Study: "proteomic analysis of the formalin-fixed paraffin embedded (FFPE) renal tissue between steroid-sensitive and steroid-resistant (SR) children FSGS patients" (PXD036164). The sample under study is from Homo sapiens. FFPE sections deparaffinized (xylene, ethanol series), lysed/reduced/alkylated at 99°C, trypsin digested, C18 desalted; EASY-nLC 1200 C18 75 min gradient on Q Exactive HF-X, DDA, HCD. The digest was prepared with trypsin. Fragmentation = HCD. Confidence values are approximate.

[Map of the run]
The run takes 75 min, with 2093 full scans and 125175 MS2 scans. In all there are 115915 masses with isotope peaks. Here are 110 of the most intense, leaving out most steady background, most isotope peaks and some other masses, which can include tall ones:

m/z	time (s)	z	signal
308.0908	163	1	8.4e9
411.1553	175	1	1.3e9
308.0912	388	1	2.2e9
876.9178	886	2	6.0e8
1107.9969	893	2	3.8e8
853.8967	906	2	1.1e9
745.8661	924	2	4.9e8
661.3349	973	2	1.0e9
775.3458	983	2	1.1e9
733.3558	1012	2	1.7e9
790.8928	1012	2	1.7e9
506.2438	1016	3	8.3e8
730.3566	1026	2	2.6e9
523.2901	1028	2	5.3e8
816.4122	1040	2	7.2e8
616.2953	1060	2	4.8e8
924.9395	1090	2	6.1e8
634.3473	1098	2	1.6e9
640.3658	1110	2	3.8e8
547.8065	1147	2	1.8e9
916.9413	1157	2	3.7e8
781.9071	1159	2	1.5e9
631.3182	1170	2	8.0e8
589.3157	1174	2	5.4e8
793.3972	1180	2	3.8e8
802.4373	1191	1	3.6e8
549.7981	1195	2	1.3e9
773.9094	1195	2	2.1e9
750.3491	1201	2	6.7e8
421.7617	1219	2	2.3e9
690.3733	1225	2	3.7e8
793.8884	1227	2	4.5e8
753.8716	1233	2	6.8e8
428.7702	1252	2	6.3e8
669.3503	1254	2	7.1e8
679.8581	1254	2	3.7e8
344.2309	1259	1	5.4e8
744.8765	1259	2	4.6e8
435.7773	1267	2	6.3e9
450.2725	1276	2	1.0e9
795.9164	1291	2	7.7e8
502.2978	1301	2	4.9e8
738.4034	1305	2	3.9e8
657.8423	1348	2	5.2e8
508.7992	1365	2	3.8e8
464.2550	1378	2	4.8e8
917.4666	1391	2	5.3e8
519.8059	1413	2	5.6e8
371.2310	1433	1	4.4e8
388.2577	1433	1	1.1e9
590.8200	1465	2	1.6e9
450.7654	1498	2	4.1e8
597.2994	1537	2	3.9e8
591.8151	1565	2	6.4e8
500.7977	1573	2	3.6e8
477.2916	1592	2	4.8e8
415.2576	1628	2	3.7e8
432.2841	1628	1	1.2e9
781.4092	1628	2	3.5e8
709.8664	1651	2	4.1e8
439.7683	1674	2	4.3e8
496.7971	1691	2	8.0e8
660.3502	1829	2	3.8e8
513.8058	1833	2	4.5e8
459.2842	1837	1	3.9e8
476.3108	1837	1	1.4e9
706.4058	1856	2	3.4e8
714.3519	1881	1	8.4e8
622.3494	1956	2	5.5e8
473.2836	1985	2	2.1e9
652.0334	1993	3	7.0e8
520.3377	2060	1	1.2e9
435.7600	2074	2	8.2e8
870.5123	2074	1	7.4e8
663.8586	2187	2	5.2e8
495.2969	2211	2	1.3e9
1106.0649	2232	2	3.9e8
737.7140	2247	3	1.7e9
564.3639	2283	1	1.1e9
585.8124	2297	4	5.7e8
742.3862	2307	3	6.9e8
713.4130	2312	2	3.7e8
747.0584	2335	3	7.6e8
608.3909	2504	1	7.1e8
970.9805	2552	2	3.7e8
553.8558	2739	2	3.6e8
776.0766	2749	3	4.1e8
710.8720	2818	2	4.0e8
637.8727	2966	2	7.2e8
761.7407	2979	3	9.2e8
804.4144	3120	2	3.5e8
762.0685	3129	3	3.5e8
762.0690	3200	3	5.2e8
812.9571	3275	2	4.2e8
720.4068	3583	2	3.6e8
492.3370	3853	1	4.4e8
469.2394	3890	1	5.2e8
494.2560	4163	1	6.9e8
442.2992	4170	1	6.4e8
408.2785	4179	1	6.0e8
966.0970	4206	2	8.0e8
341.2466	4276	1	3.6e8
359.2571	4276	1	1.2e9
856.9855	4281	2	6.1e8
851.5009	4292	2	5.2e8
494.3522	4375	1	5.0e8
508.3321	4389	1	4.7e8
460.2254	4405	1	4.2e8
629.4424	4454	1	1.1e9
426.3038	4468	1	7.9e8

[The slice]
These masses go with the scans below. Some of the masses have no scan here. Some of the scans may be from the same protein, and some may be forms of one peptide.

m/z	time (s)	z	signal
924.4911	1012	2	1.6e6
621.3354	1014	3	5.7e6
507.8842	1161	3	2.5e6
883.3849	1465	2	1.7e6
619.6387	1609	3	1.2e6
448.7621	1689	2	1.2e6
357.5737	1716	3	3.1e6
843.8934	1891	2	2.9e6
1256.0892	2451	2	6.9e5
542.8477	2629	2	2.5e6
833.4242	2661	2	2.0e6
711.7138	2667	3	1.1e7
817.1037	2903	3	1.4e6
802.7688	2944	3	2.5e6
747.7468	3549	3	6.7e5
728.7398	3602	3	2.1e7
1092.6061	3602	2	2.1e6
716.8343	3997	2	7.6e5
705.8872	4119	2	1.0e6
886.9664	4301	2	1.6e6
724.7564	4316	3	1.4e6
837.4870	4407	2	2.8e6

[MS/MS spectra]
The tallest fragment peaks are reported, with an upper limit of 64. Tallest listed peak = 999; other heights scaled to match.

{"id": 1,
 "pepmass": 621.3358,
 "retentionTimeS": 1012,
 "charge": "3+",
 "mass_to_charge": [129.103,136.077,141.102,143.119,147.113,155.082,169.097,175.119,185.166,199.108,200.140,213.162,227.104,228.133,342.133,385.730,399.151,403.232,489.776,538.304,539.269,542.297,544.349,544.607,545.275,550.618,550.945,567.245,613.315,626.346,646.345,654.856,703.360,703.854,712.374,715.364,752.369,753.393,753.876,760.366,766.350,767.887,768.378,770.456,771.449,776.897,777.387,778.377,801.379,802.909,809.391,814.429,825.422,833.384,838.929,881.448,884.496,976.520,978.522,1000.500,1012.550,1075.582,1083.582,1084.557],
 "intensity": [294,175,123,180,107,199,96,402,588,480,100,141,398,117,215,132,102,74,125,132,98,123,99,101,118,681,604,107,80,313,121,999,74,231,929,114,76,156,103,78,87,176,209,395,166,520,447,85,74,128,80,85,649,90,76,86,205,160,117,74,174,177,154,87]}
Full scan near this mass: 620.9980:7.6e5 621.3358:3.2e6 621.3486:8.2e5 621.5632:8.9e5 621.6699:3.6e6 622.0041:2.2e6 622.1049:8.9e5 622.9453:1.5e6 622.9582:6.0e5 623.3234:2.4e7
ID: VIPEDGPAAQNPENVK(me2)R
Est. probability: 85%
Not ruled out: anything else - 15%
From: 2-oxoglutarate dehydrogenase complex component E1 (OGDH, Q02218)
Fragment assignments: y1 (175.119); y4 (544.349); y6 (770.456); y6 2+ (385.730); y7 (884.496); y8 (1012.550); y9 (1083.582); y9 2+ (542.297); y11 2+ (626.346); y12 2+ (654.856); y13 2+ (712.374); y14 2+ (776.897); y15 2+ (825.422); y15 3+ (550.618); b2 (213.162); y12-NH3 2+ (646.345); y13-H2O 2+ (703.360); y13-NH3 2+ (703.854); y14-H2O 2+ (767.887); y14-NH3 2+ (768.378); a2 (185.166); internal-PA-CO (141.102); internal-GP (155.082); internal-PA (169.097); internal-PE-CO (199.108); internal-PE (227.104); internal-PED (342.133); internal-PEDG (399.151); internal-PEDGPA (567.245)

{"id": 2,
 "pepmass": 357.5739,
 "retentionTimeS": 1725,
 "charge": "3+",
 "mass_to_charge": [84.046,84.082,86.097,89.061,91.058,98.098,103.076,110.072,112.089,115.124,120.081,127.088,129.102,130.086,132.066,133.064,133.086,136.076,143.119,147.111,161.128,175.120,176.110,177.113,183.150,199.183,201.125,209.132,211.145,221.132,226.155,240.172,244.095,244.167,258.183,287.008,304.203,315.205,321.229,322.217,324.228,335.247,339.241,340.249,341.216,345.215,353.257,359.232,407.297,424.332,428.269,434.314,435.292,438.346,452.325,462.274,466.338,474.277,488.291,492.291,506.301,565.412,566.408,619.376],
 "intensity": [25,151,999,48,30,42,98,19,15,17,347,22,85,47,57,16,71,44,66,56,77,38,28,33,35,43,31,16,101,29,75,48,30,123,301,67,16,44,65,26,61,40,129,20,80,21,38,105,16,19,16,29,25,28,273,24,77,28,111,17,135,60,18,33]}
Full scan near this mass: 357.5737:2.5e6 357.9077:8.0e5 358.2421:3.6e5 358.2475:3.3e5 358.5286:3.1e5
ID: none found

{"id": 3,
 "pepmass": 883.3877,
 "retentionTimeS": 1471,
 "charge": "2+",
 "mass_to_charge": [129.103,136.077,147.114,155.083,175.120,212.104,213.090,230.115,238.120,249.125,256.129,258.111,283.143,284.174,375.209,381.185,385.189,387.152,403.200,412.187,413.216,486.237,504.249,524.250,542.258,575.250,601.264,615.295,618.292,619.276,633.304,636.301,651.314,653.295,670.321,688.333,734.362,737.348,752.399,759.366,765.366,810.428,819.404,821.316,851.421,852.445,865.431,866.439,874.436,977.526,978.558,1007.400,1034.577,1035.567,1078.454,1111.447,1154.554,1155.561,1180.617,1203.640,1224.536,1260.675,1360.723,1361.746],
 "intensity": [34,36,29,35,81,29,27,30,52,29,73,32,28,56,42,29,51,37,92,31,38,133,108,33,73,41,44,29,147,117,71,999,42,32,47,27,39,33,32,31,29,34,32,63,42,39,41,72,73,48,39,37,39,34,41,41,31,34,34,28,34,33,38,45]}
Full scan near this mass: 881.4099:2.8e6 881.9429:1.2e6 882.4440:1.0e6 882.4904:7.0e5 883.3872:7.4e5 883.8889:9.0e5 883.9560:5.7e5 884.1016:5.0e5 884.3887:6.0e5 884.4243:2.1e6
ID: YPNAELAWC(triox)QEEHK
Est. probability: 40%
Not ruled out: anything else - 60%
From: 2-oxoglutarate dehydrogenase complex component E1 (OGDH, Q02218), if the peptide is right
Fragment assignments: y1 (147.114); y2 (284.174); y3 (413.216); y4 (542.258); y5 (670.321); y6 (821.316); y7 (1007.400); b5 (575.250); b6 (688.333); b7 (759.366); y1-H2O (129.103); y4-H2O (524.250); y5-NH3 (653.295); imm Y (136.077)

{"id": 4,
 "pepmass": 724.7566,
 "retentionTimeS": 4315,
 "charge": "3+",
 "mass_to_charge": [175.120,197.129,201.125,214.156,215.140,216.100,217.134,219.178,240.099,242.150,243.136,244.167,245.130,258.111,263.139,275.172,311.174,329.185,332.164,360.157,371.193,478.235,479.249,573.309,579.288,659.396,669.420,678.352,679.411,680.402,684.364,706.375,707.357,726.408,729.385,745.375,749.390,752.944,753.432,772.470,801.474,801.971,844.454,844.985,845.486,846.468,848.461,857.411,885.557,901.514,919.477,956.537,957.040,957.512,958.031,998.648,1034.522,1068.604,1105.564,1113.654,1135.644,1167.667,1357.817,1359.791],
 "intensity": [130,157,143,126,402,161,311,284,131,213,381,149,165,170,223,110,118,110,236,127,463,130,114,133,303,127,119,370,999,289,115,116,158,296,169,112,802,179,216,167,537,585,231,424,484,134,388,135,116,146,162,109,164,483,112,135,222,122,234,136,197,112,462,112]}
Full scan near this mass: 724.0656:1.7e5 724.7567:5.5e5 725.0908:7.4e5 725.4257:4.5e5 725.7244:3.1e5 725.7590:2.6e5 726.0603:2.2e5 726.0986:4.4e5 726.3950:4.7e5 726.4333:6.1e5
ID: IEQLSPFPFDLLLK(me2)EVQK
Est. probability: 80%
Not ruled out: anything else - 20%
From: 2-oxoglutarate dehydrogenase complex component E1 (OGDH, Q02218), if the peptide is right
Fragment assignments: y2 (275.172); y8 (998.648); y11 (1357.817); y11 2+ (679.411); y12 2+ (752.944); y13 2+ (801.474); y14 2+ (844.985); y15 2+ (901.514); b2 (243.136); b3 (371.193); y16-H2O 2+ (956.537); y16-NH3 2+ (957.040); a2 (215.140); internal-QLS-H2O (311.174); internal-QLS (329.185); internal-SPF (332.164); internal-PFD (360.157); y13 2+ isotope (801.971); y14 2+ isotope (845.486)

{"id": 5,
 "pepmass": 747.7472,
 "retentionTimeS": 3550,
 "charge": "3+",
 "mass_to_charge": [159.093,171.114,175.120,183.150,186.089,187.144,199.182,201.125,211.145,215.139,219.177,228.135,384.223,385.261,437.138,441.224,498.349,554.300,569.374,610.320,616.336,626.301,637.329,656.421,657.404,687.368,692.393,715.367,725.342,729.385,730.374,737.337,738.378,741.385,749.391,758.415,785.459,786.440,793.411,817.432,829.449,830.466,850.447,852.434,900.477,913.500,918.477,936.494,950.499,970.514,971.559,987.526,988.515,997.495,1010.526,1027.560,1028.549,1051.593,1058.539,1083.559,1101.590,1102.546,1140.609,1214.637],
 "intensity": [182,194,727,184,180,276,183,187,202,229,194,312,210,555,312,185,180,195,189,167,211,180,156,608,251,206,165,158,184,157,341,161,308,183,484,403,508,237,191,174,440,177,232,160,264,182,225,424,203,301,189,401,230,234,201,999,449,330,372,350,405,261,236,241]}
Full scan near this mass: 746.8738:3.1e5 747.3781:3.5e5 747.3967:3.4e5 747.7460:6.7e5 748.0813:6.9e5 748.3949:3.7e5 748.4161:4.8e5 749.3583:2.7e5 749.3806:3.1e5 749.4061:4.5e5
ID: VFH(cam)LPTTTFIGGQESALPLR
Est. probability: 55%
Not ruled out: (cam)-VFHLPTTTFIGGQESALPLR - 15%; anything else - 30%
Localization is not certain.
From: 2-oxoglutarate dehydrogenase complex component E1 (OGDH, Q02218), if the peptide is right
Fragment assignments (top candidate): y1 (175.120); y3 (385.261); y4 (498.349); y5 (569.374); y6 (656.421); y7 (785.459); y8 (913.500); y9 (970.514); y10 (1027.560); b3 (441.224); b4 (554.300); b9 (1101.590); b10 (1214.637); b14 2+ (793.411); y7-H2O 2+ (384.223); y10-NH3 (1010.526); b8-H2O (936.494); b9-H2O (1083.559); internal-IGG (228.135)

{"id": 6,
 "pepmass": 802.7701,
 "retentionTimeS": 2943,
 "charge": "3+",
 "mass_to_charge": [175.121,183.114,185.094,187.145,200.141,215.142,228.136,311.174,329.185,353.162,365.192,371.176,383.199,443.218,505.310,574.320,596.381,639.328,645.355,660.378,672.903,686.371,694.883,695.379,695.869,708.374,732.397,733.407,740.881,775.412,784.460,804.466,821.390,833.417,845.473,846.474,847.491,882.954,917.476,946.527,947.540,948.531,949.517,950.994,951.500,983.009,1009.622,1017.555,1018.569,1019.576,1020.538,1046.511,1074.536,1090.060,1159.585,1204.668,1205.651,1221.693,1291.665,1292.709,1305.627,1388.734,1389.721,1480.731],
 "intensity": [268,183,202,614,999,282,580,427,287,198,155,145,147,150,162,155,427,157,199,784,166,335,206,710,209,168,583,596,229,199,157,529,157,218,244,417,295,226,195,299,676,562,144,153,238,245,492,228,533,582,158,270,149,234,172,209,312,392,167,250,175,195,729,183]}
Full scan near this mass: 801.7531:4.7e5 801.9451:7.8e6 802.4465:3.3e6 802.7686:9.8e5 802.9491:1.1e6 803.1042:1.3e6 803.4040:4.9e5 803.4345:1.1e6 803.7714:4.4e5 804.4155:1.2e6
ID: no reliable match

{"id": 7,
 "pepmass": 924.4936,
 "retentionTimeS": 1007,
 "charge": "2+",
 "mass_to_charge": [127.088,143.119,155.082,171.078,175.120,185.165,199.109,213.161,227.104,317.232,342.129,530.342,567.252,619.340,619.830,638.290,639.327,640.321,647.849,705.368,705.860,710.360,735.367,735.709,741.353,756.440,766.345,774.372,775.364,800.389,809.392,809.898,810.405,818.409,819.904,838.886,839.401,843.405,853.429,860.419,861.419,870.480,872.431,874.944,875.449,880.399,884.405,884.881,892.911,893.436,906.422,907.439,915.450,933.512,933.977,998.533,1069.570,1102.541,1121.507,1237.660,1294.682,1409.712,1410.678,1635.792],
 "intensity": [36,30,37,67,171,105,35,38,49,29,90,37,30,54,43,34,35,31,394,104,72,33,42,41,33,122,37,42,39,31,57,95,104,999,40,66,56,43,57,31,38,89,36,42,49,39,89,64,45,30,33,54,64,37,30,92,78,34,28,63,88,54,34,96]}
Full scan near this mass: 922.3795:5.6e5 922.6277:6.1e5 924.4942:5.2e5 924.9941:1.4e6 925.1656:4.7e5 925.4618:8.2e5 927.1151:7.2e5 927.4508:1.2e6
Against scan 1, the neutral mass is about 14.01 Da lighter. The peaks in common include scan 1's b2 and y1. Moved by the same mass: scan 1's y4 to 530.342, y6 to 756.440, y7 to 870.480, y8 to 998.533, y9 to 1069.570.
ID: VIPEDGPAAQNPENVK(me)R
Est. probability: 90%
From: 2-oxoglutarate dehydrogenase complex component E1 (OGDH, Q02218)
Fragment assignments: y1 (175.120); y2 (317.232); y4 (530.342); y6 (756.440); y7 (870.480); y8 (998.533); y9 (1069.570); y11 (1237.660); y11 2+ (619.340); y12 (1294.682); y12 2+ (647.849); y13 (1409.712); y13 2+ (705.368); y15 (1635.792); y15 2+ (818.409); y16 2+ (874.944); b2 (213.161); y12-NH3 2+ (639.327); y15-H2O 2+ (809.392); y15-NH3 2+ (809.898); a2 (185.165); internal-GP-CO (127.088); internal-GP (155.082); internal-PE-CO (199.109); internal-PE (227.104); internal-PED (342.129); y15-NH3 2+ isotope (810.405); y16 2+ isotope (875.449)

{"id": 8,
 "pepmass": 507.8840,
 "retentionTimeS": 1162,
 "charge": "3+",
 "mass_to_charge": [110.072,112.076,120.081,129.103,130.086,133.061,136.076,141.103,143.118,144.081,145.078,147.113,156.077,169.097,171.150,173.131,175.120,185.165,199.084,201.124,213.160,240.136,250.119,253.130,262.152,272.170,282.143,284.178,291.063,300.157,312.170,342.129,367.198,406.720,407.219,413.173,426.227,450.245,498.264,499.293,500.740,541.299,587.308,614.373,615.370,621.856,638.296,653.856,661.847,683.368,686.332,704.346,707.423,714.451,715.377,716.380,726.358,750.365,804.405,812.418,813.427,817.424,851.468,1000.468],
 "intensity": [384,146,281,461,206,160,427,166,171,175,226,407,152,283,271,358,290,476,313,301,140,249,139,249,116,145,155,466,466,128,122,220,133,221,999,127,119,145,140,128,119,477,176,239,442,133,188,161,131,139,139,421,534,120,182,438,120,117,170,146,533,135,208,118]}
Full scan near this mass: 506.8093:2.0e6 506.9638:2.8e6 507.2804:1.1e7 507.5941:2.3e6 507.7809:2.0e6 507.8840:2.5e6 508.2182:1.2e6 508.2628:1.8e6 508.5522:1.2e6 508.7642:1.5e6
ID: DC(cam)M(ox)VSYYHFQR
Est. probability: 90%
From: Sulfotransferase 1C2 (SULT1C2, O00338)
Fragment assignments: y1 (175.120); y3 (450.245); y4 (587.308); y5 (750.365); y7 (1000.468); y7 2+ (500.740); imm H (110.072); imm F (120.081); imm Y (136.076)

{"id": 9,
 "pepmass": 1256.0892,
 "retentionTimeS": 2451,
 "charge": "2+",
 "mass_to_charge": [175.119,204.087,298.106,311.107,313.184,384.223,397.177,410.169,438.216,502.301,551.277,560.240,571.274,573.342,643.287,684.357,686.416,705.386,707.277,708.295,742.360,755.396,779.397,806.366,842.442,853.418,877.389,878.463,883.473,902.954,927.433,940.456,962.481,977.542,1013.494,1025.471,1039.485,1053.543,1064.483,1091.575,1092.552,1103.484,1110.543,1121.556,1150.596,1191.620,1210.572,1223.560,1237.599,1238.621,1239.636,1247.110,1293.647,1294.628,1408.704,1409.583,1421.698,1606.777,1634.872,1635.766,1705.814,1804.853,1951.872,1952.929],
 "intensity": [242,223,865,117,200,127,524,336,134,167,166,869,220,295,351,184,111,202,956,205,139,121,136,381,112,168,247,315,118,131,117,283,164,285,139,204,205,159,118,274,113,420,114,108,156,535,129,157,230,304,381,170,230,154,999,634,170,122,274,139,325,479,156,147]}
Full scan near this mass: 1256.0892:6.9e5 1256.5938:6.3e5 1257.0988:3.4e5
ID: not identified

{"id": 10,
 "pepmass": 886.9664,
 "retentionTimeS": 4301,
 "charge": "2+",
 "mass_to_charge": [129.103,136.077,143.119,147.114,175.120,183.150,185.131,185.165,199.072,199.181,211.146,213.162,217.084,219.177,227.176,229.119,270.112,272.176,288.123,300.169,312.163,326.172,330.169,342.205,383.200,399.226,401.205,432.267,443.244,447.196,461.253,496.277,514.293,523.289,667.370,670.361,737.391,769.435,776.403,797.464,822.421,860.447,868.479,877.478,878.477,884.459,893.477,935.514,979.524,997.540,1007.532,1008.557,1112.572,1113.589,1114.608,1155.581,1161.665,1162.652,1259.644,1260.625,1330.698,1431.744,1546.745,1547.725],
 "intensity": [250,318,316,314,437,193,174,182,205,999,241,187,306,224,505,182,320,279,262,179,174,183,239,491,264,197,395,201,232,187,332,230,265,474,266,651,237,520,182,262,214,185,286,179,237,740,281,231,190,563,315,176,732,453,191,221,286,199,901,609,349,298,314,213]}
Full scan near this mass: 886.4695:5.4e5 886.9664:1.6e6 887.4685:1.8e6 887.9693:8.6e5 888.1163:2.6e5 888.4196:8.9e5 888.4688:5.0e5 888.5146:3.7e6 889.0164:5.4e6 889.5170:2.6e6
ID: LLDTAFDLDVFK(me2)NFS
Est. probability: 85%
Not ruled out: anything else - 15%
From: 2-oxoglutarate dehydrogenase complex component E1 (OGDH, Q02218)
Fragment assignments: y4 (523.289); y5 (670.361); y6 (769.435); y7 (884.459); y8 (997.540); y9 (1112.572); y10 (1259.644); y11 (1330.698); y12 (1431.744); y13 (1546.745); b2 (227.176); b3 (342.205); b4 (443.244); b5 (514.293); b7 (776.403); y8-H2O (979.524); b5-H2O (496.277); a2 (199.181); internal-DTA-H2O (270.112); internal-DTA (288.123); internal-LDT (330.169); internal-LDTA (401.205)

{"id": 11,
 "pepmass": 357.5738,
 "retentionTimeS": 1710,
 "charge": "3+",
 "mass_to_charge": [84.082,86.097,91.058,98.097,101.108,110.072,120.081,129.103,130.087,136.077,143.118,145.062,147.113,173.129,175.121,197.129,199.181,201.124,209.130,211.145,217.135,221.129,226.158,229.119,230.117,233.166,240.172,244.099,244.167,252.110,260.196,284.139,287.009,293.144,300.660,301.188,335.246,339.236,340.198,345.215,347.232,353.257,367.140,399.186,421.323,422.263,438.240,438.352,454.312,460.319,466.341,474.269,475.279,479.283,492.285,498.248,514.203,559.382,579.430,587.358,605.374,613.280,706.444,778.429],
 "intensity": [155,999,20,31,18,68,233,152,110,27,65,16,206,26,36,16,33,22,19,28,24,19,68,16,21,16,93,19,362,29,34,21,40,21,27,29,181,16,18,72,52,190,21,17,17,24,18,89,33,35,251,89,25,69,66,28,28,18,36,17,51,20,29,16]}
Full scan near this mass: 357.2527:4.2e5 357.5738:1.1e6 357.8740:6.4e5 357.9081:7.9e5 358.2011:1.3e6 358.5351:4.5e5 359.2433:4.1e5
ID: K(me)PLIIFTPK
Est. probability: 90%
From: 2-oxoglutarate dehydrogenase complex component E1 (OGDH, Q02218) (or a close relative)
Fragment assignments: y1 (147.113); y2 (244.167); y3 (345.215); y4 (492.285); y5 (605.374); b2 (240.172); b3 (353.257); b4 (466.341); b5 (579.430); y1-H2O (129.103); y1-NH3 (130.087); y2-H2O (226.158); y4-H2O (474.269); y5-H2O (587.358); b3-H2O (335.246); internal-PL (211.145); imm K-NH3 (84.082); imm L/I (86.097); imm K (101.108); imm F (120.081)

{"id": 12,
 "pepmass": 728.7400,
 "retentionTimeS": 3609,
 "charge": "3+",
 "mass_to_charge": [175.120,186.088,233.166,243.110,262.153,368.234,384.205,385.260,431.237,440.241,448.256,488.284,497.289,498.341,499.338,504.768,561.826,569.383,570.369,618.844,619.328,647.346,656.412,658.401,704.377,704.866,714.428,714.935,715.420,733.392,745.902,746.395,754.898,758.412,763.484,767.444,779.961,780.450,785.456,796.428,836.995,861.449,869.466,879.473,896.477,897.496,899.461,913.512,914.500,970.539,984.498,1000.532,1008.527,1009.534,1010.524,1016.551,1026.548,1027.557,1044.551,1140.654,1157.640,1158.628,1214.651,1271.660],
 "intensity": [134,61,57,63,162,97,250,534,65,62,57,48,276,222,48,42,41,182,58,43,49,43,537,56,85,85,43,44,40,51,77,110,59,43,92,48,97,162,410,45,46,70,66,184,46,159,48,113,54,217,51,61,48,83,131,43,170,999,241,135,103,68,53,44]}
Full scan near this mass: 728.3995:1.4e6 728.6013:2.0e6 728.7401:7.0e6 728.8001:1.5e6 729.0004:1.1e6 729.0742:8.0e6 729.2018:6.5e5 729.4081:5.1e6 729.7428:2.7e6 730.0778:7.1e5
ID: VFHLPTTTFIGGQESALPLR
Est. probability: 99%
From: 2-oxoglutarate dehydrogenase complex component E1 (OGDH, Q02218)
Fragment assignments: y1 (175.120); y3 (385.260); y4 (498.341); y5 (569.383); y6 (656.412); y7 (785.456); y8 (913.512); y9 (970.539); y10 (1027.557); y11 (1140.654); b3 (384.205); b4 (497.289); b7 (796.428); b8 (897.496); b9 (1044.551); b10 (1157.640); b11 (1214.651); y3-NH3 (368.234); y7-H2O (767.444); y8-NH3 (896.477); y8-H2O 2+ (448.256); y10-H2O (1009.534); y10-NH3 (1010.524); y11-H2O 2+ (561.826); b8-H2O (879.473); b8-H2O 2+ (440.241); b9-H2O (1026.548); internal-GQ (186.088); internal-GGQ (243.110)

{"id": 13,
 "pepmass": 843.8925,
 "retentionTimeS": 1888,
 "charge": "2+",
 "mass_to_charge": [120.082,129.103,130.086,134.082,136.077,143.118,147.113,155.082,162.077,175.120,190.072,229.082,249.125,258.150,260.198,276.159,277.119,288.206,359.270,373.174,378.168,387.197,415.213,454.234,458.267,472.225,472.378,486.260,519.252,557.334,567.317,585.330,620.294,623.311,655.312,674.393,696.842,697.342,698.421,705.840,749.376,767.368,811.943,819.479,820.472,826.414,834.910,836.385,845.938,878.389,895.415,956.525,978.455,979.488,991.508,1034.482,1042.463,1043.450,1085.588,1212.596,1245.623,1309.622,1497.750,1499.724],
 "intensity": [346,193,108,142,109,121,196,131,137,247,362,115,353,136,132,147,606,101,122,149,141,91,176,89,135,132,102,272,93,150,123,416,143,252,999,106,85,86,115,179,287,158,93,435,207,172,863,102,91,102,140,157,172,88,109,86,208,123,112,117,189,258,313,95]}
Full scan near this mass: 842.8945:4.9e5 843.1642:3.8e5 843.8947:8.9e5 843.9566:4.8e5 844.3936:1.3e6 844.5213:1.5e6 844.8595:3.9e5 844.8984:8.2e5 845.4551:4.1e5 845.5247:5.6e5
ID: FETPGIM(ox)QFTNEEK
Est. probability: 99%
From: 2-oxoglutarate dehydrogenase complex component E1 (OGDH, Q02218)
Fragment assignments: y1 (147.113); y2 (276.159); y4 (519.252); y5 (620.294); y6 (767.368); y7 (895.415); y8 (1042.463); y11 (1309.622); y11 2+ (655.312); y12 2+ (705.840); b2 (277.119); b3 (378.168); y1-H2O (129.103); y1-NH3 (130.086); y2-H2O (258.150); y3-H2O (387.197); y7-NH3 (878.389); y8-CH4SO (978.455); y11-CH4SO (1245.623); y11-CH4SO 2+ (623.311); y12-H2O 2+ (696.842); a2 (249.125); imm F (120.082); y12-H2O 2+ isotope (697.342)

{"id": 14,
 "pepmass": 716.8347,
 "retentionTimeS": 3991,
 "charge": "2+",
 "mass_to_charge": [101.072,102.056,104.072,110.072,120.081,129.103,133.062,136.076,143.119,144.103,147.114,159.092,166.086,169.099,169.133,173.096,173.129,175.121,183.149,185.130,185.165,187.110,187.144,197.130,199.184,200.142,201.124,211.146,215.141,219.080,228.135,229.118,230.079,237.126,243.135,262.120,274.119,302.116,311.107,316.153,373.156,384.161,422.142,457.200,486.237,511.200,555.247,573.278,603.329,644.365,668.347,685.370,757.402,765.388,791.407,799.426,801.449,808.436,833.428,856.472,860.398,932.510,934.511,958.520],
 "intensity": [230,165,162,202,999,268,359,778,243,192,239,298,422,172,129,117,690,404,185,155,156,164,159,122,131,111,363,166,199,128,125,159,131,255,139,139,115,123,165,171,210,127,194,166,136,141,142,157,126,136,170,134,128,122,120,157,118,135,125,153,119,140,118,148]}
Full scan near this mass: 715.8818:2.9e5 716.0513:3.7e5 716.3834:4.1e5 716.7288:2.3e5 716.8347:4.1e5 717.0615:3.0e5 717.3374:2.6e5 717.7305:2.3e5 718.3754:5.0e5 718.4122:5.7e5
ID: TVDWALAEYM(ox)AF
Est. probability: 99%
From: 2-oxoglutarate dehydrogenase complex component E1 (OGDH, Q02218) (or a close relative)
Fragment assignments: y1 (166.086); y2 (237.126); y3 (384.161); y7 (860.398); b2 (201.124); b3 (316.153); b5 (573.278); b7 (757.402); b5-H2O (555.247); b6-H2O (668.347); a2 (173.129); internal-DWA (373.156); internal-DWAL (486.237); imm E (102.056); imm F (120.081); imm Y (136.076); imm W (159.092)

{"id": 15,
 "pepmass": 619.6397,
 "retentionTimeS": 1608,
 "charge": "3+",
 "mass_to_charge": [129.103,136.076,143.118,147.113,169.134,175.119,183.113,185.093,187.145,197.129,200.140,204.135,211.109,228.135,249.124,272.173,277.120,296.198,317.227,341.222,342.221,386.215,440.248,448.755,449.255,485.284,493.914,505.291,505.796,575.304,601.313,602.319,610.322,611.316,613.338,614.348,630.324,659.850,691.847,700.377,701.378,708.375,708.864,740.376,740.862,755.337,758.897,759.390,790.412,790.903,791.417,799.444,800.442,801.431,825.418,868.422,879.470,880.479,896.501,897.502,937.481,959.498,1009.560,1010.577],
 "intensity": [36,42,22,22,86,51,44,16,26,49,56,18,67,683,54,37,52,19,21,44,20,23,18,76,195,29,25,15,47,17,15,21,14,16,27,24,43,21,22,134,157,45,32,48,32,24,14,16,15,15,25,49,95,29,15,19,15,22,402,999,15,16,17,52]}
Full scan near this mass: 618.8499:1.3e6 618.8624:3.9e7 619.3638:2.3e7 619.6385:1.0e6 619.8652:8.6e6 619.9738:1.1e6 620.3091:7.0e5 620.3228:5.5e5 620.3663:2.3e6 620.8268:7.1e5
ID: FETPGIM(ox)QFTNEEK(me)R
Est. probability: 30%
Not ruled out: anything else - 70%
From: 2-oxoglutarate dehydrogenase complex component E1 (OGDH, Q02218), if the peptide is right
Fragment assignments: y1 (175.119); y2 (317.227); y4 (575.304); y6 (790.412); y7 (937.481); y11 2+ (691.847); y12 2+ (740.376); y12 3+ (493.914); y13 2+ (790.903); b2 (277.120); y11-CH4SO 2+ (659.850); y12-CH4SO 2+ (708.375); y13-CH4SO 2+ (758.897); a2 (249.124)

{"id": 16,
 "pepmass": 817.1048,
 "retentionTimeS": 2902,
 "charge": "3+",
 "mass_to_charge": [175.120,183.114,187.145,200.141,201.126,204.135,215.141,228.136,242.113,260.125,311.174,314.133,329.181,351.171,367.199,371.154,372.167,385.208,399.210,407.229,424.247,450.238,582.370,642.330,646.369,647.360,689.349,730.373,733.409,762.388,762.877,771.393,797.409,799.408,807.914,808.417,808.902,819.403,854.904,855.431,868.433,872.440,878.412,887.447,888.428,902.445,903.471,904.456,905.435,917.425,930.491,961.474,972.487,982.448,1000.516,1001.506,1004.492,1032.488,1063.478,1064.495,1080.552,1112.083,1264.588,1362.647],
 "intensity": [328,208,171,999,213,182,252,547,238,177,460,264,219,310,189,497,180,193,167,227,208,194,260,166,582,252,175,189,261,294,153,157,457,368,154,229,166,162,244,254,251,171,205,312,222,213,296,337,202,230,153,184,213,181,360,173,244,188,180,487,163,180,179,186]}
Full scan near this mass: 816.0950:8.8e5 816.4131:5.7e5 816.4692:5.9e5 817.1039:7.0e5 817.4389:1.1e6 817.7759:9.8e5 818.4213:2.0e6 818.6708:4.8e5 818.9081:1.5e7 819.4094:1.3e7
ID: NITLSLVANPSH(cam)LEAADPVVM(ox)GK
Est. probability: 70%
Not ruled out: anything else - 30%
From: 2-oxoglutarate dehydrogenase complex component E1 (OGDH, Q02218), if the peptide is right
Fragment assignments: y2 (204.135); y3 (351.171); y4 (450.238); y6 (646.369); y9 (903.471); y10 (1032.488); y14 2+ (762.388); y15 2+ (819.403); y16 2+ (854.904); y17 2+ (904.456); y19 2+ (1004.492); b2 (228.136); b3 (329.181); b19 2+ (1000.516); b3-H2O (311.174); b4-H2O (424.247); a2 (200.141); internal-LEAA (385.208)

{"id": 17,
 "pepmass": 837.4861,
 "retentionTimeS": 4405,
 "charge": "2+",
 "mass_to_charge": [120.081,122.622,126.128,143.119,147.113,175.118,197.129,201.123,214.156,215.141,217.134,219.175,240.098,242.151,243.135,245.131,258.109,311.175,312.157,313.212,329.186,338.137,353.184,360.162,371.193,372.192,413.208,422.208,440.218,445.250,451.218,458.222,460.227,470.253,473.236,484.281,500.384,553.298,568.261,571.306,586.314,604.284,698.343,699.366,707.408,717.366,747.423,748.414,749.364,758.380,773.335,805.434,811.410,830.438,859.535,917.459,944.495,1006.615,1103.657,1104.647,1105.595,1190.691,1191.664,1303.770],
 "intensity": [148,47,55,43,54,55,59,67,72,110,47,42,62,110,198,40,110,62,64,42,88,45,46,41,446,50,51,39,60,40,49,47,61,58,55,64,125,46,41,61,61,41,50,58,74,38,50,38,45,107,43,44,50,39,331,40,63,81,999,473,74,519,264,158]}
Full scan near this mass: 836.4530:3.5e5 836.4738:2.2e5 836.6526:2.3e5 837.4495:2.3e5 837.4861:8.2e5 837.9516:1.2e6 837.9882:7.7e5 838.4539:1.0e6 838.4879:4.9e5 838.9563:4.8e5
ID: not identified

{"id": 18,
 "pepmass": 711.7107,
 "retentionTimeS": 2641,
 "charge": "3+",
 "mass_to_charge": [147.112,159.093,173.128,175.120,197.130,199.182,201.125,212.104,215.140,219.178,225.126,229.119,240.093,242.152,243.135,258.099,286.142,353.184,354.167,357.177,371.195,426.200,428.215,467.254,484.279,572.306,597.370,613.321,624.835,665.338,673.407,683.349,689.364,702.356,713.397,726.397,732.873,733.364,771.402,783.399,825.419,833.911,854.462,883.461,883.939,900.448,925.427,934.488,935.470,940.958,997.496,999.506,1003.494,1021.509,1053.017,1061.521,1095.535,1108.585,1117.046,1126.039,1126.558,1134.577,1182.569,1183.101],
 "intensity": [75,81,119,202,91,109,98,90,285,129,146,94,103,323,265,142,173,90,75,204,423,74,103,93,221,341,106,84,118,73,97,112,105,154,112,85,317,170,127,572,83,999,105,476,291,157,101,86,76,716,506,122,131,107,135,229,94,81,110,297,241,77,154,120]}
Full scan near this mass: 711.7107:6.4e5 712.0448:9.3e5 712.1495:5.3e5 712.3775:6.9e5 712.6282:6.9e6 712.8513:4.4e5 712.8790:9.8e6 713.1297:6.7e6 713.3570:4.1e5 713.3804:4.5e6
ID: (fo)-GSLAAVAHAQSLVEAQPNVDK
Est. probability: 80%
Not ruled out: anything else - 20%
From: 2-oxoglutarate dehydrogenase complex component E1 (OGDH, Q02218), if the peptide is right
Fragment assignments: y1 (147.112); y5 (572.306); y7 (771.402); y8 (900.448); y9 (999.506); b3 (286.142); b4 (357.177); b5 (428.215); b10 (934.488); b11 (1021.509); b12 (1134.577); y6-NH3 (683.349); b11-H2O (1003.494)

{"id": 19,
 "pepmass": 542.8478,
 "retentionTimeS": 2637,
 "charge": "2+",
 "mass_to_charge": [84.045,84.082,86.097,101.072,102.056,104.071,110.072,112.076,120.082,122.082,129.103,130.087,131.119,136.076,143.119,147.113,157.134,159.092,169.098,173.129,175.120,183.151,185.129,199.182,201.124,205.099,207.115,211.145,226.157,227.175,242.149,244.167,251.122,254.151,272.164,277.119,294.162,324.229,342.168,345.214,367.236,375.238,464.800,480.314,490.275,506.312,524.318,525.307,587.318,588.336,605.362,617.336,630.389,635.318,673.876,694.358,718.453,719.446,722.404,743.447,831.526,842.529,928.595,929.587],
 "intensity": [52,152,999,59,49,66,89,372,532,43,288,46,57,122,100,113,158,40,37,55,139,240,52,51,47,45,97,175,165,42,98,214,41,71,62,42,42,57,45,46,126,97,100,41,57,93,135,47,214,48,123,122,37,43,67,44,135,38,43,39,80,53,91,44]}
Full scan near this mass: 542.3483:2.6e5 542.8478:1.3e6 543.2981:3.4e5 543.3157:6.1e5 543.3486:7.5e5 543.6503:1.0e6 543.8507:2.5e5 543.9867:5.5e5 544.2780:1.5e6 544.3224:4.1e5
Relative to scan 11, the neutral mass is about 13.98 Da heavier. Shared peaks include that scan's y1, y2, y3 and y5. Shifted by that mass: scan 11's b2 to 254.151, b3 to 367.236, b4 to 480.314.
ID: K(fo)PLIIFTPK
Est. probability: 90%
From: 2-oxoglutarate dehydrogenase complex component E1 (OGDH, Q02218) (or a close relative)
Fragment assignments: y1 (147.113); y2 (244.167); y3 (345.214); y5 (605.362); y6 (718.453); y8 (928.595); y8 2+ (464.800); b2 (254.151); b3 (367.236); b4 (480.314); y1-NH3 (130.087); y5-NH3 (588.336); a1 (129.103); a2 (226.157); internal-PL-CO (183.151); internal-LI-CO (199.182); internal-PL (211.145); internal-LI (227.175); internal-PLI (324.229); imm K-NH3 (84.082); imm L/I (86.097); imm F (120.082)

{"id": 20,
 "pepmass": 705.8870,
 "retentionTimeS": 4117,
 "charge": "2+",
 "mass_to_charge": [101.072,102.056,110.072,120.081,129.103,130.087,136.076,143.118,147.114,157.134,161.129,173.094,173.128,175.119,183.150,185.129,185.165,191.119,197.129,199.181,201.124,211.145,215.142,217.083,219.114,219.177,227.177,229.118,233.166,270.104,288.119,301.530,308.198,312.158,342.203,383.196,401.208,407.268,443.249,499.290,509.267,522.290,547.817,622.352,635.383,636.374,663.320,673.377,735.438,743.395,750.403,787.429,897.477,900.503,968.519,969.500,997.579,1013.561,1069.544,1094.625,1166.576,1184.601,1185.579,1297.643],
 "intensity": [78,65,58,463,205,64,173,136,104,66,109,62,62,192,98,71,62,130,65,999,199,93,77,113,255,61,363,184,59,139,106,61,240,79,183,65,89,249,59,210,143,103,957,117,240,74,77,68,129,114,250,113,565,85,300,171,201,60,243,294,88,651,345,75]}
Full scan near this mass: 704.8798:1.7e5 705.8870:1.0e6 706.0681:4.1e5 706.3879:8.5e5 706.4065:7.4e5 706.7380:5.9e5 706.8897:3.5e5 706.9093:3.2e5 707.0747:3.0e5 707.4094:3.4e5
ID: unidentified

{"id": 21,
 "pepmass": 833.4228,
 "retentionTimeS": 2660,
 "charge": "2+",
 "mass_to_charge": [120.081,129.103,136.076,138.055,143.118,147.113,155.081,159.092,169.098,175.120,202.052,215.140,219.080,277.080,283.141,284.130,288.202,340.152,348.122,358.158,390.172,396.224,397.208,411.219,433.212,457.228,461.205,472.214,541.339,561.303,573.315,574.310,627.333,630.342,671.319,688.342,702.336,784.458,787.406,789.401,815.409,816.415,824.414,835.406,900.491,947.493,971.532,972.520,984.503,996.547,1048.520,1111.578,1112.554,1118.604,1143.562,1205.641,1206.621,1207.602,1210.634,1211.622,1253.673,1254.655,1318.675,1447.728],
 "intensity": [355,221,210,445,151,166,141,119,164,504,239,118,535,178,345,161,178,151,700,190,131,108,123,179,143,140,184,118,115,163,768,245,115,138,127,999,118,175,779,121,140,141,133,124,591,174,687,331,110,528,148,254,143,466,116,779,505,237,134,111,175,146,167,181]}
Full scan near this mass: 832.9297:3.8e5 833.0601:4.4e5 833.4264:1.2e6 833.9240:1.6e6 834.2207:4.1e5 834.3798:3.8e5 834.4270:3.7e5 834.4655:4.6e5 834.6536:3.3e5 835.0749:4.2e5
ID: AM(ox)ELSFALVN(deam)GNNIR
Est. probability: 98%
From: AP-1 complex subunit gamma-1 (AP1G1, O43747)
Fragment assignments: y1 (175.120); y2 (288.202); y5 (573.315); y6 (688.342); y7 (787.406); y8 (900.491); y9 (971.532); y10 (1118.604); y11 (1205.641); y13 (1447.728); b2 (219.080); b3 (348.122); b4 (461.205); y6-NH3 (671.319); b2-CH4SO (155.081); b4-CH4SO (397.208); a4 (433.212); prec-H2O 2+ (824.414); internal-M(ox)EL (390.172); imm F (120.081)

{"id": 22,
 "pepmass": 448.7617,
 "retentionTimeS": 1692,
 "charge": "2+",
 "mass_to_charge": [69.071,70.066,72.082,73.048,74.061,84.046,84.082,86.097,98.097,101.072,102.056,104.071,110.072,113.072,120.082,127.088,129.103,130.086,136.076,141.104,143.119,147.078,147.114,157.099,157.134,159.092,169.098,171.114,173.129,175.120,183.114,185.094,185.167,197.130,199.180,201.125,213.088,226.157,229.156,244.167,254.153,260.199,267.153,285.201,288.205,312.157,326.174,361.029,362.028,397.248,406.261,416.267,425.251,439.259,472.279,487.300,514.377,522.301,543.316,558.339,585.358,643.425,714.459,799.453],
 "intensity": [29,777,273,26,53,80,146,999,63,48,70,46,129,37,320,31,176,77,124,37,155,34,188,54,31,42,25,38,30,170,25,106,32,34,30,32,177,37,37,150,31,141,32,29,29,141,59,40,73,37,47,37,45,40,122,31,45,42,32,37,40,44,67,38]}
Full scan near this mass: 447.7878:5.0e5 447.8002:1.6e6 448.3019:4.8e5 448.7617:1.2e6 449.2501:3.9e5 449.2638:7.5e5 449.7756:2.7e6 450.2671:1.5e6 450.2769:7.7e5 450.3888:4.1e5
ID: PDVLPDLK
Est. probability: 99%
From: 2-oxoglutarate dehydrogenase complex component E1 (OGDH, Q02218)
Fragment assignments: y1 (147.114); y2 (260.199); y4 (472.279); y5 (585.358); y7 (799.453); b2 (213.088); b3 (312.157); b5 (522.301); y1-H2O (129.103); y1-NH3 (130.086); a2 (185.094); internal-LPD (326.174); internal-LPDL (439.259); imm P (70.066); imm V (72.082); imm K-NH3 (84.082); imm L/I (86.097)

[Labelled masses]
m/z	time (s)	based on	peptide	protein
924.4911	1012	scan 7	VIPEDGPAAQNPENVK(me)R	OGDH
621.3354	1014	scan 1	VIPEDGPAAQNPENVK(me2)R	OGDH
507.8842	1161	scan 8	DC(cam)M(ox)VSYYHFQR	SULT1C2
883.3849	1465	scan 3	YPNAELAWC(triox)QEEHK (only a guess)	OGDH, if the peptide is right
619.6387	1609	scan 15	FETPGIM(ox)QFTNEEK(me)R (only a guess)	OGDH, if the peptide is right
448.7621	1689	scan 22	PDVLPDLK	OGDH
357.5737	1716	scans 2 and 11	K(me)PLIIFTPK	OGDH (or a close relative)
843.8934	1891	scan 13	FETPGIM(ox)QFTNEEK	OGDH
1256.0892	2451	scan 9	unassigned	-
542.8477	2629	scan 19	K(fo)PLIIFTPK	OGDH (or a close relative)
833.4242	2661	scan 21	AM(ox)ELSFALVN(deam)GNNIR	AP1G1
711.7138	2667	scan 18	(fo)-GSLAAVAHAQSLVEAQPNVDK (uncertain)	OGDH, if the peptide is right
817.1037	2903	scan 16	NITLSLVANPSH(cam)LEAADPVVM(ox)GK (uncertain)	OGDH, if the peptide is right
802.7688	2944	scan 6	unassigned	-
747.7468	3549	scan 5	VFH(cam)LPTTTFIGGQESALPLR (uncertain)	OGDH, if the peptide is right
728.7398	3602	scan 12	VFHLPTTTFIGGQESALPLR	OGDH
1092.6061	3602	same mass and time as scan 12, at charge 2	VFHLPTTTFIGGQESALPLR	OGDH
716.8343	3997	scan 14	TVDWALAEYM(ox)AF	OGDH (or a close relative)
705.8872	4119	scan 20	unassigned	-
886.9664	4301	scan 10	LLDTAFDLDVFK(me2)NFS	OGDH
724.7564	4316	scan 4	IEQLSPFPFDLLLK(me2)EVQK (uncertain)	OGDH, if the peptide is right
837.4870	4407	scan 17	unassigned	-

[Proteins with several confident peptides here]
- Scans 1, 7, 10, 11, 12, 13, 14, 19 and 22: 7 peptides of 2-oxoglutarate dehydrogenase complex component E1 (OGDH, Q02218). These scans cover residues 185-204, 238-251, 650-661, 806-813, 852-860, 884-900 and 1009-1023 of its 1023 residues. 2 of the peptides could also come from a close relative. Scans 3, 4, 5, 15, 16 and 18 may belong here too.